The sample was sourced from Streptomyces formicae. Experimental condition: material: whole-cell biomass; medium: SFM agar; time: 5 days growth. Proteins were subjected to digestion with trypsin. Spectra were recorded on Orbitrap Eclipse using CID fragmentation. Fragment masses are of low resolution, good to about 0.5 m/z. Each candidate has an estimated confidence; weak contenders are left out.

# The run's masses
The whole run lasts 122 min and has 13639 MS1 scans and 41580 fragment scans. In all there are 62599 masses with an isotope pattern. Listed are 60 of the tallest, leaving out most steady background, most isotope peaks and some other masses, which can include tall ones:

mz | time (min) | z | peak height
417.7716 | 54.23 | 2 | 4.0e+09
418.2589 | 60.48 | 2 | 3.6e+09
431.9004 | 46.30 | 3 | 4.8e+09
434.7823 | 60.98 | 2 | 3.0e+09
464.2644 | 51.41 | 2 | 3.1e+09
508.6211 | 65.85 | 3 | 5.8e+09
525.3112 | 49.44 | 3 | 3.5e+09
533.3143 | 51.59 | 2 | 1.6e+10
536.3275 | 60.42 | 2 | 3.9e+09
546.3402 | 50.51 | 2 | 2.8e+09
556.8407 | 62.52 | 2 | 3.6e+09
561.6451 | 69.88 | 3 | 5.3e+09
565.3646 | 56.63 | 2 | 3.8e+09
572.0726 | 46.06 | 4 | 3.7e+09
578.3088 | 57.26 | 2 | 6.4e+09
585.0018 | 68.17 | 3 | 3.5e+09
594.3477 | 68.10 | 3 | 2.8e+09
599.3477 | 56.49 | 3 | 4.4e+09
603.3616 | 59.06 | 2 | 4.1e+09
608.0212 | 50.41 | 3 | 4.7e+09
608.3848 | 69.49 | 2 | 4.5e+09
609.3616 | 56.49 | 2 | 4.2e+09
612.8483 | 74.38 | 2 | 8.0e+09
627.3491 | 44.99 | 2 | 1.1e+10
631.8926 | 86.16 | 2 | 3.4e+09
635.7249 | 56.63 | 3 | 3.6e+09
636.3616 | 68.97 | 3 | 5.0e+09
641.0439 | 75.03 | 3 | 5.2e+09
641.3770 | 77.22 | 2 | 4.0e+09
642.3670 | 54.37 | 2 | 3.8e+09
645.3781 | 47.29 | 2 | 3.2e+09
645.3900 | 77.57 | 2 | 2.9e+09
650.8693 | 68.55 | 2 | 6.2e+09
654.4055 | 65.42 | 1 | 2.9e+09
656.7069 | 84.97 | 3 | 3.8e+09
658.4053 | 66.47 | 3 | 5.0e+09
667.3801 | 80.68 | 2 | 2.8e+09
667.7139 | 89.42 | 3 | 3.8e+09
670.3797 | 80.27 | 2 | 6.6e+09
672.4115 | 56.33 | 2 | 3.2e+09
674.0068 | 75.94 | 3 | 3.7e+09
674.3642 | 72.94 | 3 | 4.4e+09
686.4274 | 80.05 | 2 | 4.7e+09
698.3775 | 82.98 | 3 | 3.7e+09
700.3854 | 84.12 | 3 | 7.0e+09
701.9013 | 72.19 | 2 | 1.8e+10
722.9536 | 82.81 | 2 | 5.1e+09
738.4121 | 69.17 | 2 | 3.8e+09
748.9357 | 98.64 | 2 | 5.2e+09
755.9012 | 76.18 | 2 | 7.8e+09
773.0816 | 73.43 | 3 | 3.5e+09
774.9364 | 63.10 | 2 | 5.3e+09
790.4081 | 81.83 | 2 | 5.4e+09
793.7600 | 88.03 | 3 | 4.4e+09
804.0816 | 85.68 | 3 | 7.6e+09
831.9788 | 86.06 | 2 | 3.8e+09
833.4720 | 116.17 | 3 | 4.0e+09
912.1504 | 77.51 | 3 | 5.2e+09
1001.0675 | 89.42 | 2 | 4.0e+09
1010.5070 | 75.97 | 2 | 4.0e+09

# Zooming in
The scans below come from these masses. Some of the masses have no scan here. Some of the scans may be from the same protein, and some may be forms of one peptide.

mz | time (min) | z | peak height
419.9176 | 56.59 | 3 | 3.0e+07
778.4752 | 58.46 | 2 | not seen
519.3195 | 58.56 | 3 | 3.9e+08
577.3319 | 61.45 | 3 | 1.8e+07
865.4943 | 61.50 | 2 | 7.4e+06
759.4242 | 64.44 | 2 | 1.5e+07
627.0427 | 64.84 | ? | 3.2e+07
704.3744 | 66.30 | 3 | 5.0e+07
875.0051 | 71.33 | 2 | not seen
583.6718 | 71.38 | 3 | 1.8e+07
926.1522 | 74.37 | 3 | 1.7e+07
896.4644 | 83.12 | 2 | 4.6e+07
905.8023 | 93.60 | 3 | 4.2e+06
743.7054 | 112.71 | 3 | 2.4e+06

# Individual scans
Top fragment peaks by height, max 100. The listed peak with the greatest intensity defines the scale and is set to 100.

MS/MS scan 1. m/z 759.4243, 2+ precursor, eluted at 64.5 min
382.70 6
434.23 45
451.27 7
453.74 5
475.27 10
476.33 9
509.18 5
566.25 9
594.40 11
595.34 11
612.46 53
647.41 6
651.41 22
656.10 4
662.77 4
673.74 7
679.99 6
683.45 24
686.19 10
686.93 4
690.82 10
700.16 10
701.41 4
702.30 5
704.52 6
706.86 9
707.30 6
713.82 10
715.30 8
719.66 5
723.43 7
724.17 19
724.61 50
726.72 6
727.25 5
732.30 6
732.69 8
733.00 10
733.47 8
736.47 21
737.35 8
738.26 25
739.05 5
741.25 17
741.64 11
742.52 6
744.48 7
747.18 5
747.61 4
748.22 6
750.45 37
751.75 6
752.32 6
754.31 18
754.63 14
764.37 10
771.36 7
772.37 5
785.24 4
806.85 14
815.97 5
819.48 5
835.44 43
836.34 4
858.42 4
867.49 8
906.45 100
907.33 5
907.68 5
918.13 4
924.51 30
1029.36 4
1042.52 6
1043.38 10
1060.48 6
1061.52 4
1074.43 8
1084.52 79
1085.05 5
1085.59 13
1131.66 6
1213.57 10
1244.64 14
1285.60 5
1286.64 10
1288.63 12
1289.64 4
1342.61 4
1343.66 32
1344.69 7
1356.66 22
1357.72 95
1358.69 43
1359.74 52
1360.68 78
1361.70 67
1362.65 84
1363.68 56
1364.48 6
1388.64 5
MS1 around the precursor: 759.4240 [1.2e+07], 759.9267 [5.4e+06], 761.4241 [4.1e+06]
Match: [TMTpro]-EC[Carbamidomethyl]GIAAPAGLVR - firm, 99%
From: Tetratricopeptide repeat domain-containing protein (KY5_5346, A0A291QFV3)
Peak labels: 434.23 [b1], 566.25 [a2], 594.40 [b2], 595.34 [y6-NH3], 612.46 [y6], 651.41 [b3], 683.45 [y7], 736.47 [a4 or y8-H2O], 750.45 [precursor-H2O^2], 754.31 [y8], 764.37 [b4], 835.44 [b5], 836.34 [b5 isotope], 867.49 [y9], 906.45 [b6], 907.33 [b6 isotope], 924.51 [y10], 1074.43 [b8], 1084.52 [y11], 1131.66 [b9], 1244.64 [b10], 1343.66 [b11], 1344.69 [b11 isotope]

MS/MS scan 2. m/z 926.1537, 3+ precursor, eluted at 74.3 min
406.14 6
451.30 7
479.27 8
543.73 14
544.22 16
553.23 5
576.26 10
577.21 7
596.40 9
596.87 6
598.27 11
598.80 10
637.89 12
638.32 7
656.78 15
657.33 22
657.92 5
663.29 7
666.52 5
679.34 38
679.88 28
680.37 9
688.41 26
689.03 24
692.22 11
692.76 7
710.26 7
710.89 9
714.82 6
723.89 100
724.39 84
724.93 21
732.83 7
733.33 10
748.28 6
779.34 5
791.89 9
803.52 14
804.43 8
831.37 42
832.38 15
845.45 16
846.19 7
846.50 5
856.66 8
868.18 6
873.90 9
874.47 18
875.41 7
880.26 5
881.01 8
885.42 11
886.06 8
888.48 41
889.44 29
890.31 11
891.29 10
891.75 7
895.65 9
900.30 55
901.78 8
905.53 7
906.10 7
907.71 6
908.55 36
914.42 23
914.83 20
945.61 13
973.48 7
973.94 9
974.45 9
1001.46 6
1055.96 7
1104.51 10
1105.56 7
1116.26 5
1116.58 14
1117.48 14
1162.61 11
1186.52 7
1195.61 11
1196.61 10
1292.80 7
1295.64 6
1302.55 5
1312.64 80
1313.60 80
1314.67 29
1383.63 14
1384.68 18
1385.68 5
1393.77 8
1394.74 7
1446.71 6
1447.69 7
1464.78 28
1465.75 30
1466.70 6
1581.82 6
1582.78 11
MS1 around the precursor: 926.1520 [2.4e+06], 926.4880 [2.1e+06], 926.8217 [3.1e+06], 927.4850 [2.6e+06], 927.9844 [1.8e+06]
Match: [TMTpro]-AVQTVATESTTAPVDLGPASGLAC[Carbamidomethyl]R - firm, 99%
From: Threonine synthase (KY5_3672c, A0A291QA70)
Peak labels: 406.14 [y3], 576.26 [y5], 657.33 [y13^2], 663.29 [y6], 692.22 [y14^2], 723.89 [b12-H2O^2], 733.33 [b12^2], 803.52 [b5], 804.43 [b5 isotope], 831.37 [y8], 832.38 [y8 isotope], 874.47 [b6], 875.41 [b6 isotope], 888.48 [y9 or b15^2], 973.48 [b17^2], 1001.46 [y10], 1104.51 [b8], 1105.56 [b8 isotope], 1116.58 [y11], 1295.64 [y13-NH3], 1312.64 [y13], 1313.60 [y13 isotope], 1383.63 [y14], 1393.77 [b11], 1394.74 [b11 isotope], 1446.71 [b12-H2O], 1447.69 [b12-NH3], 1464.78 [b12], 1465.75 [b12 isotope]

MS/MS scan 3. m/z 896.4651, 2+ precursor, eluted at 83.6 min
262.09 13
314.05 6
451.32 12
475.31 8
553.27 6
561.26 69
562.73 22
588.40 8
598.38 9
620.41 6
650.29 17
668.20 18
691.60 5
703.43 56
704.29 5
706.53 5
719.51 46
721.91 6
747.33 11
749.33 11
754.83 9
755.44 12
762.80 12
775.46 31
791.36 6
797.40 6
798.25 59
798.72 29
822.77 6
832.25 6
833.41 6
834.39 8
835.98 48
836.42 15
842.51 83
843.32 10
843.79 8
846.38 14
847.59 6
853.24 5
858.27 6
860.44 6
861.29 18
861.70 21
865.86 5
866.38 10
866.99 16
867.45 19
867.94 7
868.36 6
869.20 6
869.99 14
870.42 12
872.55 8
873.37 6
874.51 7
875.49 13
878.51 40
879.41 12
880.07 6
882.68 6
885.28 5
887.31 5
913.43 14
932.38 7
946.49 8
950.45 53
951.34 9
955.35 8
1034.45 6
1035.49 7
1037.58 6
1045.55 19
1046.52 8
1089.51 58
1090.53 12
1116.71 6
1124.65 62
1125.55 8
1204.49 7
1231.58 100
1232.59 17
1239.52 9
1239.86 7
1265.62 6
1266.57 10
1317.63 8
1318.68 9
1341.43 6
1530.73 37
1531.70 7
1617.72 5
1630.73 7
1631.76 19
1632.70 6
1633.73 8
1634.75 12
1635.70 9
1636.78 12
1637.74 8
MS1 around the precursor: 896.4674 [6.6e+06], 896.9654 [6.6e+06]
Match: [TMTpro]-GLLDGWVADSPDSR - firm, 99%
From: Tetratricopeptide repeat domain-containing protein (KY5_5346, A0A291QFV3)
Peak labels: 262.09 [y2], 475.31 [b2], 561.26 [y5], 588.40 [b3], 650.29 [y12-H2O^2], 703.43 [b4], 704.29 [b4 isotope], 747.33 [y7], 846.38 [y8], 946.49 [b6], 1045.55 [b7], 1046.52 [b7 isotope], 1089.51 [y10], 1090.53 [y10 isotope], 1116.71 [b8], 1204.49 [y11], 1231.58 [b9], 1232.59 [b9 isotope], 1317.63 [y12], 1318.68 [b10], 1530.73 [b12], 1531.70 [b12 isotope], 1617.72 [b13]

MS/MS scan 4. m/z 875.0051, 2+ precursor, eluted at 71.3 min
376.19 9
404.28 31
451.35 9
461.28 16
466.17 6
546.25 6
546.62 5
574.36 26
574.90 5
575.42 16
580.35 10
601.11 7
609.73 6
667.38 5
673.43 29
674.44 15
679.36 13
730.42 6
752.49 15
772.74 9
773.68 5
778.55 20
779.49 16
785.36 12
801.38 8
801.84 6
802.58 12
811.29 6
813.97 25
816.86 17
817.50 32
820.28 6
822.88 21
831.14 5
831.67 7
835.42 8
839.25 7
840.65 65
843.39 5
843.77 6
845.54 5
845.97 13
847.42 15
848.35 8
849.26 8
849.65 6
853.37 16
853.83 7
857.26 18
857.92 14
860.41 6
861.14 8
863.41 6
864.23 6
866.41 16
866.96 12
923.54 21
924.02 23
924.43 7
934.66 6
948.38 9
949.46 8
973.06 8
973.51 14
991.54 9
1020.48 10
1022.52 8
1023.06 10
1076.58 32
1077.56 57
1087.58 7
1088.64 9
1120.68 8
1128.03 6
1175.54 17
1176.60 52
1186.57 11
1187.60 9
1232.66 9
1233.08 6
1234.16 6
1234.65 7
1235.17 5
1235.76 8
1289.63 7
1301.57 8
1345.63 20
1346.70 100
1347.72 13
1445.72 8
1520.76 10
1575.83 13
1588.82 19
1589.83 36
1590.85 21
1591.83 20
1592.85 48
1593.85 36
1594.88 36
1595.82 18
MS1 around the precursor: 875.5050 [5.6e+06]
Match: [TMTpro]-VGIVGATGQVGTVMR - good, 90%
From: Aspartate-semialdehyde dehydrogenase (asd, A0A291Q8I2)
Peak labels: 376.19 [a1], 404.28 [b1], 461.28 [b2], 574.36 [b3], 673.43 [b4], 674.44 [b4 isotope], 730.42 [b5], 801.38 [b6], 847.42 [y8], 848.35 [y8 isotope], 948.38 [y9], 1076.58 [y11], 1087.58 [b9], 1175.54 [y12], 1186.57 [b10], 1187.60 [b10 isotope], 1345.63 [y14]

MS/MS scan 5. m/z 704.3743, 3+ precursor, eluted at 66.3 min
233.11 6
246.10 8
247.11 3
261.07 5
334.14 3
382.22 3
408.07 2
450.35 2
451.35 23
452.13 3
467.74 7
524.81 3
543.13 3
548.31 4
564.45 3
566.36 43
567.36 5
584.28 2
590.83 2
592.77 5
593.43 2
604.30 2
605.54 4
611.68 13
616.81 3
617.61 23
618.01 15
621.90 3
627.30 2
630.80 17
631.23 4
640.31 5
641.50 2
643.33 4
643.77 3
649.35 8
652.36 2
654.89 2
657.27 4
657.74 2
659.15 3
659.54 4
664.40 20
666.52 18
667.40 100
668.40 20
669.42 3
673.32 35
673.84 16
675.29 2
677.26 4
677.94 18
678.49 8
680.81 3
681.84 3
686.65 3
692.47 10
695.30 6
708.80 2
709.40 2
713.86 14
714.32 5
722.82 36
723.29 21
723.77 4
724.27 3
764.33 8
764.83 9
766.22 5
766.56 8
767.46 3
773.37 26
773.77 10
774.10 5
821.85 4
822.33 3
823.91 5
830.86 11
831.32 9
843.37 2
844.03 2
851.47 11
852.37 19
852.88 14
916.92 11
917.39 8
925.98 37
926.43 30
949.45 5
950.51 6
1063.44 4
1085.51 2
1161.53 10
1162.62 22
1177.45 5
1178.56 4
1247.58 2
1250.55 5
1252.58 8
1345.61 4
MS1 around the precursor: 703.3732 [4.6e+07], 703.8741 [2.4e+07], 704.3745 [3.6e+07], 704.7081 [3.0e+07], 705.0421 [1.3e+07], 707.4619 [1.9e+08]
Match: LFFGTERPDGGPAVTDK[TMTpro] - firm, 99%
From: Lipoprotein, putative (KY5_1926, A0A291Q681)
Peak labels: 451.35 [y1], 524.81 [y8^2], 566.36 [y2 or b5], 618.01 [y15^3], 630.80 [y10^2], 649.35 [y3-H2O], 664.40 [b13-H2O^2], 667.40 [y3], 668.40 [y3 isotope], 673.32 [b13^2], 695.30 [b6], 713.86 [b14-H2O^2], 722.82 [b14^2], 764.33 [b15-H2O^2 or y12-H2O^2], 766.56 [y4], 767.46 [y4 isotope], 773.37 [b15^2 or y12^2], 823.91 [y13^2], 830.86 [b16^2], 851.47 [b7], 852.37 [y14^2], 925.98 [y15^2], 1345.61 [b13]

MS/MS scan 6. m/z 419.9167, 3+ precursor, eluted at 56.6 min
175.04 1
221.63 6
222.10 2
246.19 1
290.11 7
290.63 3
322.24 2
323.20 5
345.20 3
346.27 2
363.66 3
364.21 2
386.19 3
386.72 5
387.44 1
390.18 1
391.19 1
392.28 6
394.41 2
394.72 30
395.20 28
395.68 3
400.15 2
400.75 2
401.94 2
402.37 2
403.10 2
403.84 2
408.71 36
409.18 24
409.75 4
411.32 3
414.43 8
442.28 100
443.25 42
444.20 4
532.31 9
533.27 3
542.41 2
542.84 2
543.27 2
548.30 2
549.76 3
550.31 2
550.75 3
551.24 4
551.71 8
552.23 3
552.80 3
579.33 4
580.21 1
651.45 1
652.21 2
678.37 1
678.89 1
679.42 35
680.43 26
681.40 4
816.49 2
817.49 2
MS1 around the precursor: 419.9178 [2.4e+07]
Match: [TMTpro]-INFHPVAR - firm, 99%
From: N-acetyltransferase domain-containing protein (KY5_8120c, A0A291QNG0)
Peak labels: 221.63 [y4^2], 290.11 [y5^2], 345.20 [y3], 363.66 [y6^2], 408.71 [b4^2], 442.28 [y4], 443.25 [y4 isotope], 532.31 [b2], 533.27 [b2 isotope], 542.41 [b7^2], 579.33 [y5], 580.21 [y5 isotope], 679.42 [b3], 816.49 [b4]

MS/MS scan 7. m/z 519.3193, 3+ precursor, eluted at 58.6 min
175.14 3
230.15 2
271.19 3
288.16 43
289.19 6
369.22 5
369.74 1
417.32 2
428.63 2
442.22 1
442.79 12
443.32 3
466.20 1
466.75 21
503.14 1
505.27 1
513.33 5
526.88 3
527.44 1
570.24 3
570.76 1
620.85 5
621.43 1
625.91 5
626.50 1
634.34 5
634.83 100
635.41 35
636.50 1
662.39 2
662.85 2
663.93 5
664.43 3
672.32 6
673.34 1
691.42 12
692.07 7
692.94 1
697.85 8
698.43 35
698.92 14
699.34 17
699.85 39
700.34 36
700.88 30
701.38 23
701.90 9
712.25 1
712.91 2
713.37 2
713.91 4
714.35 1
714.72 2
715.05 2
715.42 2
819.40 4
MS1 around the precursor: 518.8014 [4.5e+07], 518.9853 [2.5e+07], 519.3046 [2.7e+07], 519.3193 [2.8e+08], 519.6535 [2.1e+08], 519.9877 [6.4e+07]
Match: [TMTpro]-K[TMTpro]FPASELR - firm, 99%
From: Aspartate-semialdehyde dehydrogenase (asd, A0A291Q8I2)
Peak labels: 175.14 [y1], 271.19 [y2-NH3], 288.16 [y2], 369.22 [b1^2], 442.79 [b2^2], 526.88 [b4^2], 625.91 [b6-H2O^2], 634.83 [b6^2], 672.32 [y6], 673.34 [y6 isotope], 691.42 [b7^2], 819.40 [y7]

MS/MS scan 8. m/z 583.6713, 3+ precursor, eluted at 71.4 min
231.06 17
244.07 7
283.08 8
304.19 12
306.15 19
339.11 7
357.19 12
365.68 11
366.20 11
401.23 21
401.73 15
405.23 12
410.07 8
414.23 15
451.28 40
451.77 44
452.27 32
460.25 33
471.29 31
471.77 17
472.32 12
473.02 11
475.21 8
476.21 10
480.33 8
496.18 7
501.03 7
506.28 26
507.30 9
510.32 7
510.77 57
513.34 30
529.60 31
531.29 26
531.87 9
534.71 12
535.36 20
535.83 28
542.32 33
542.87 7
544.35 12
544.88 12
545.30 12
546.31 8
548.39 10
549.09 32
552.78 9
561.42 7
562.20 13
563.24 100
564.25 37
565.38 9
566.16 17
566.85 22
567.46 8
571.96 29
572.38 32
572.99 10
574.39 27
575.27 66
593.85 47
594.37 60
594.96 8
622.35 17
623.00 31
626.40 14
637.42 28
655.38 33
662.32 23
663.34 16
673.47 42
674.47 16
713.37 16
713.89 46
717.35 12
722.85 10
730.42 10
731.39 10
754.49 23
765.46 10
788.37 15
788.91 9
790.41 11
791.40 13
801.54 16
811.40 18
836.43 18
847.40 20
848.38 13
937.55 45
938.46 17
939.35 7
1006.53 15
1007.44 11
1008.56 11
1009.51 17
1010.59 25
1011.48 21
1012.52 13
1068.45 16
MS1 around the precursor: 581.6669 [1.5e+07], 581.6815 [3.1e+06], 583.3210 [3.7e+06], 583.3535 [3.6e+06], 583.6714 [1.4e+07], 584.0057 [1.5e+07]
The same neutral mass as scan 4, at another charge and at about the same time. Shared peaks include scan 4's b3, b5, b6 and y8.
Match: [TMTpro]-VGIVGATGQVGTVMR - firm, 99%
From: Aspartate-semialdehyde dehydrogenase (asd, A0A291Q8I2)
Peak labels: 306.15 [y2], 405.23 [y3], 451.77 [b7^2], 471.29 [b8-H2O^2], 480.33 [b8^2], 506.28 [y4], 507.30 [y4 isotope], 510.77 [y10^2], 544.35 [b9^2], 545.30 [y5-H2O], 563.24 [y5], 564.25 [y5 isotope], 574.39 [b3], 593.85 [b10^2], 622.35 [b11^2], 662.32 [y6], 673.47 [b4 or y14^2], 730.42 [b5], 790.41 [y7], 801.54 [b6], 847.40 [y8], 848.38 [y8 isotope]

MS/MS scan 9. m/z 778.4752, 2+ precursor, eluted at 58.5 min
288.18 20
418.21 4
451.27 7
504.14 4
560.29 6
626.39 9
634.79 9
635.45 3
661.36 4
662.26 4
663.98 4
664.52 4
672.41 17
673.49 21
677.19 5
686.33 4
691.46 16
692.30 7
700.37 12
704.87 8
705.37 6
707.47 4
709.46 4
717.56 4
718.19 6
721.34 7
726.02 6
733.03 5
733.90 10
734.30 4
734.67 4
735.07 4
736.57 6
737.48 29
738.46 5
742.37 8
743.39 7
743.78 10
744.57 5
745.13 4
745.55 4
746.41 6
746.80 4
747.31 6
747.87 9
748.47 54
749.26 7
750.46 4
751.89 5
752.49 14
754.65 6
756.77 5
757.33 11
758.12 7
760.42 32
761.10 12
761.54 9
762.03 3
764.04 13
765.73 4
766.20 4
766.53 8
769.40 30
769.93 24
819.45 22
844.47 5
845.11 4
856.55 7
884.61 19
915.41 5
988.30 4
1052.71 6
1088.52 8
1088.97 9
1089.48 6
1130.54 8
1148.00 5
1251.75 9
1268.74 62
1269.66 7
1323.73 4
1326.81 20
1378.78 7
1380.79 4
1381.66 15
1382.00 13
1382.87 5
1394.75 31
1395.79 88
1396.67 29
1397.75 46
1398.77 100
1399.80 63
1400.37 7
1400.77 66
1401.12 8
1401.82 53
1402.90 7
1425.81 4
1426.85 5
Same neutral mass as scan 7, in a different charge state and at about the same time. The peaks in common include scan 7's b7^2, y2, y6 and y7.
Match: [TMTpro]-K[TMTpro]FPASELR - good, 90%
From: Aspartate-semialdehyde dehydrogenase (asd, A0A291Q8I2)
Peak labels: 288.18 [y2], 672.41 [y6], 691.46 [b7^2], 709.46 [a1], 737.48 [b1], 738.46 [b1 isotope], 769.40 [precursor-H2O^2], 819.45 [y7], 856.55 [a2], 884.61 [b2], 1052.71 [b4], 1251.75 [b6-NH3], 1268.74 [b6], 1269.66 [b6 isotope]

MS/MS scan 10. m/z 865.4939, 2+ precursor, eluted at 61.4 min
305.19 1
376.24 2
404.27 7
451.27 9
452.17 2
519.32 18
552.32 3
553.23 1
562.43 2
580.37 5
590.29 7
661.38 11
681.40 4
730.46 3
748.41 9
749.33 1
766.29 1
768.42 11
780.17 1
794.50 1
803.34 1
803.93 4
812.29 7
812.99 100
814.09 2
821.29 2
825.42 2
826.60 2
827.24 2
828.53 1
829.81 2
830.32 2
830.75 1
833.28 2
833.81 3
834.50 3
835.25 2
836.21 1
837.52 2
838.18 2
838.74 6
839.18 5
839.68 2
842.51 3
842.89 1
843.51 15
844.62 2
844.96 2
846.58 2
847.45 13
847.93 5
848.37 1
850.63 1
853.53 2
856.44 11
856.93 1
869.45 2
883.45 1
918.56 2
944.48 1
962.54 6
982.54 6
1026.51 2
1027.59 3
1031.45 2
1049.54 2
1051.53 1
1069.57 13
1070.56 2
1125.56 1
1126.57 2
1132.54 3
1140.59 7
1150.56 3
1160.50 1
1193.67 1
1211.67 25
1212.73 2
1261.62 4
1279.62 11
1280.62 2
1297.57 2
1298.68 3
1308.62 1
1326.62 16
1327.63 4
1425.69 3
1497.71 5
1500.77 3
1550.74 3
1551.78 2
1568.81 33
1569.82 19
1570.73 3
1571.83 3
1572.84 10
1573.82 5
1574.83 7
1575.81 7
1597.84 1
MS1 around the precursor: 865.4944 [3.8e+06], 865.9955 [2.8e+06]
Match: [TMTpro]-VDAASLTSTEK[TMTpro] - firm, 99%
From: Zinc ABC transporter, periplasmic-binding protein ZnuA (KY5_2610, A0A291Q7W1)
Peak labels: 376.24 [a1], 404.27 [b1], 451.27 [y1], 452.17 [y1 isotope], 519.32 [b2], 580.37 [y2], 590.29 [b3], 661.38 [b4], 681.40 [y3], 730.46 [b5-H2O], 748.41 [b5], 749.33 [b5 isotope], 768.42 [y4], 843.51 [b6-H2O], 844.62 [b6-H2O isotope], 856.44 [precursor-H2O^2], 869.45 [y5], 962.54 [b7], 982.54 [y6], 1049.54 [b8], 1069.57 [y7], 1070.56 [y7 isotope], 1132.54 [b9-H2O], 1140.59 [y8], 1150.56 [b9], 1211.67 [y9], 1212.73 [y9 isotope], 1261.62 [b10-H2O], 1279.62 [b10], 1280.62 [b10 isotope], 1326.62 [y10], 1327.63 [y10 isotope]

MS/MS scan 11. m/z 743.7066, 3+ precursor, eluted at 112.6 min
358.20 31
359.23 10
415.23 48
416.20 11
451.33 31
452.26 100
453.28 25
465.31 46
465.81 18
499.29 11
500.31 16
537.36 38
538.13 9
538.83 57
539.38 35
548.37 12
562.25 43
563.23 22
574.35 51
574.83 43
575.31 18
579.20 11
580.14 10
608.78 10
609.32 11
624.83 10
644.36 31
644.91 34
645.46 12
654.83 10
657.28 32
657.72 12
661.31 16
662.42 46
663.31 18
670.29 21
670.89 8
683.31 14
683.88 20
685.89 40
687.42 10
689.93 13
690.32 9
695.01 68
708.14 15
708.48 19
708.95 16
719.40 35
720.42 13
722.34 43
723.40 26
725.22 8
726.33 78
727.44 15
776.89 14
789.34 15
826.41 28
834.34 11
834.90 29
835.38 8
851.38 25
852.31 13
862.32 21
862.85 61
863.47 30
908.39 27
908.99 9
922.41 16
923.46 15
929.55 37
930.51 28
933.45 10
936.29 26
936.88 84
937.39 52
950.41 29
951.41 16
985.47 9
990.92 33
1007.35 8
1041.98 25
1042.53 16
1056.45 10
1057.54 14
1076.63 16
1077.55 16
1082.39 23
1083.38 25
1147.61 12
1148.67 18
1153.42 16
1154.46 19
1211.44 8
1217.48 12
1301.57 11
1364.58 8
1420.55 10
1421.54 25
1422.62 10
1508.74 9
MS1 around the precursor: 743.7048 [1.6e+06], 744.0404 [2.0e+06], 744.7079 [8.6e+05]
Match: [TMTpro]-FPLGPIFAC[Carbamidomethyl]AEC[Carbamidomethyl]FGPLE - firm, 99%
From: Threonine synthase (KY5_3672c, A0A291QA70)
Peak labels: 358.20 [y3], 359.23 [y3 isotope], 415.23 [y4], 416.20 [y4 isotope], 452.26 [b1], 453.28 [b1 isotope], 562.25 [y5], 574.35 [b8^2], 644.36 [b3-H2O], 654.83 [b9^2], 662.42 [b3], 663.31 [b3 isotope], 689.93 [b10^2], 719.40 [b4], 720.42 [b4 isotope], 722.34 [y6], 723.40 [y6 isotope], 834.90 [b12^2], 851.38 [y7], 852.31 [y7 isotope], 922.41 [y8], 929.55 [b6], 930.51 [b6 isotope], 936.88 [b14^2], 985.47 [b15^2], 1041.98 [b16^2], 1076.63 [b7], 1082.39 [y9], 1147.61 [b8], 1153.42 [y10]

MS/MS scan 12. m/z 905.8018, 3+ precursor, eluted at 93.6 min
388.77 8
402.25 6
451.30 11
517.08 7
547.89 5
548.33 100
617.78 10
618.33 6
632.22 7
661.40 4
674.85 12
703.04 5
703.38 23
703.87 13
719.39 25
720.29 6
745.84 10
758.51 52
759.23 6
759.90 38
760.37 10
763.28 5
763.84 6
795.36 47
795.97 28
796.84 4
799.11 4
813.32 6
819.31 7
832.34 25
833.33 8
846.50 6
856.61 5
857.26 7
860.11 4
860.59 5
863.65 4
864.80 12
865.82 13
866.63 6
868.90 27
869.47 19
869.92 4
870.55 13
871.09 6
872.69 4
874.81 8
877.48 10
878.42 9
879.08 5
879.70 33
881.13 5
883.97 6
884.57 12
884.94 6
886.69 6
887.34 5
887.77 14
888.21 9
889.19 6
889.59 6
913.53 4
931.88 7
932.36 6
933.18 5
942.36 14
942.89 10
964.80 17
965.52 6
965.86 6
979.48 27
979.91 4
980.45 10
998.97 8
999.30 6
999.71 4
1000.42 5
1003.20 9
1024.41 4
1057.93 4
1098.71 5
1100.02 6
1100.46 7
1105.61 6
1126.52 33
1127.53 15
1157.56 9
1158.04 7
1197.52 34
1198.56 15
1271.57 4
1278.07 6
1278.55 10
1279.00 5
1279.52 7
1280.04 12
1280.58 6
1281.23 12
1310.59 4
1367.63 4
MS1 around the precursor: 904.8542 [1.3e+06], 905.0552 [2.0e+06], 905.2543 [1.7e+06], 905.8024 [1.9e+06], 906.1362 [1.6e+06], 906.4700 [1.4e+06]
Match: [TMTpro]-IRSDETVENGLAFFISDDNLR - firm, 99%
From: Aspartate-semialdehyde dehydrogenase (asd, A0A291Q8I2)
Peak labels: 402.25 [y3], 617.78 [b8^2], 632.22 [y5], 661.40 [b3], 674.85 [b9^2], 703.38 [b10^2], 719.39 [y6], 720.29 [y6 isotope], 758.51 [b4-H2O], 759.90 [b11^2], 795.36 [b12^2], 832.34 [y7], 833.33 [y7 isotope], 868.90 [b13^2], 877.48 [a5], 942.36 [b14^2], 979.48 [y8], 998.97 [b15^2], 1100.02 [b17^2], 1105.61 [b7], 1126.52 [y9], 1127.53 [y9 isotope], 1157.56 [b18^2], 1197.52 [y10], 1198.56 [y10 isotope], 1310.59 [y11], 1367.63 [y12]

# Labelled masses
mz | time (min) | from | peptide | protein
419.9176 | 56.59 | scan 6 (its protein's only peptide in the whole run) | [TMTpro]-INFHPVAR | N-acetyltransferase domain-containing protein (A0A291QNG0) (rests on one peptide)
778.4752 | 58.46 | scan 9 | [TMTpro]-K[TMTpro]FPASELR | asd
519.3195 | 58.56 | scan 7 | [TMTpro]-K[TMTpro]FPASELR | asd
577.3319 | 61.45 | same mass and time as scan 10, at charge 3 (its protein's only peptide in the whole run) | [TMTpro]-VDAASLTSTEK[TMTpro] | Zinc ABC transporter, periplasmic-binding protein ZnuA (A0A291Q7W1) (rests on one peptide)
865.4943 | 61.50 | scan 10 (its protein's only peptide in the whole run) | [TMTpro]-VDAASLTSTEK[TMTpro] | Zinc ABC transporter, periplasmic-binding protein ZnuA (A0A291Q7W1) (rests on one peptide)
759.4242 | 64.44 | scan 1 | [TMTpro]-EC[Carbamidomethyl]GIAAPAGLVR | Tetratricopeptide repeat domain-containing protein (A0A291QFV3)
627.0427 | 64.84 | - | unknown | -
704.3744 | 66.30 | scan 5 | LFFGTERPDGGPAVTDK[TMTpro] | Lipoprotein, putative (A0A291Q681)
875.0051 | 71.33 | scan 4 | [TMTpro]-VGIVGATGQVGTVMR | asd
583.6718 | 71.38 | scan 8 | [TMTpro]-VGIVGATGQVGTVMR | asd
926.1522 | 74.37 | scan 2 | [TMTpro]-AVQTVATESTTAPVDLGPASGLAC[Carbamidomethyl]R | Threonine synthase (A0A291QA70)
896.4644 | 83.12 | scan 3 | [TMTpro]-GLLDGWVADSPDSR | Tetratricopeptide repeat domain-containing protein (A0A291QFV3)
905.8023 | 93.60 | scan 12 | [TMTpro]-IRSDETVENGLAFFISDDNLR | asd
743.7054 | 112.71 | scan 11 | [TMTpro]-FPLGPIFAC[Carbamidomethyl]AEC[Carbamidomethyl]FGPLE | Threonine synthase (A0A291QA70)

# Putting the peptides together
- Scans 1 and 3: 2 peptides of Tetratricopeptide repeat domain-containing protein (KY5_5346, A0A291QFV3). These scans cover residues 337-362 of its 371 residues.
- Scans 2 and 11: 2 peptides of Threonine synthase (KY5_3672c, A0A291QA70). These scans cover residues 2-26 and 32-48 of its 431 residues.
- Scans 4, 7, 8, 9 and 12: 3 peptides of Aspartate-semialdehyde dehydrogenase (asd, A0A291Q8I2). These scans cover residues 3-17, 24-31 and 298-318 of its 338 residues.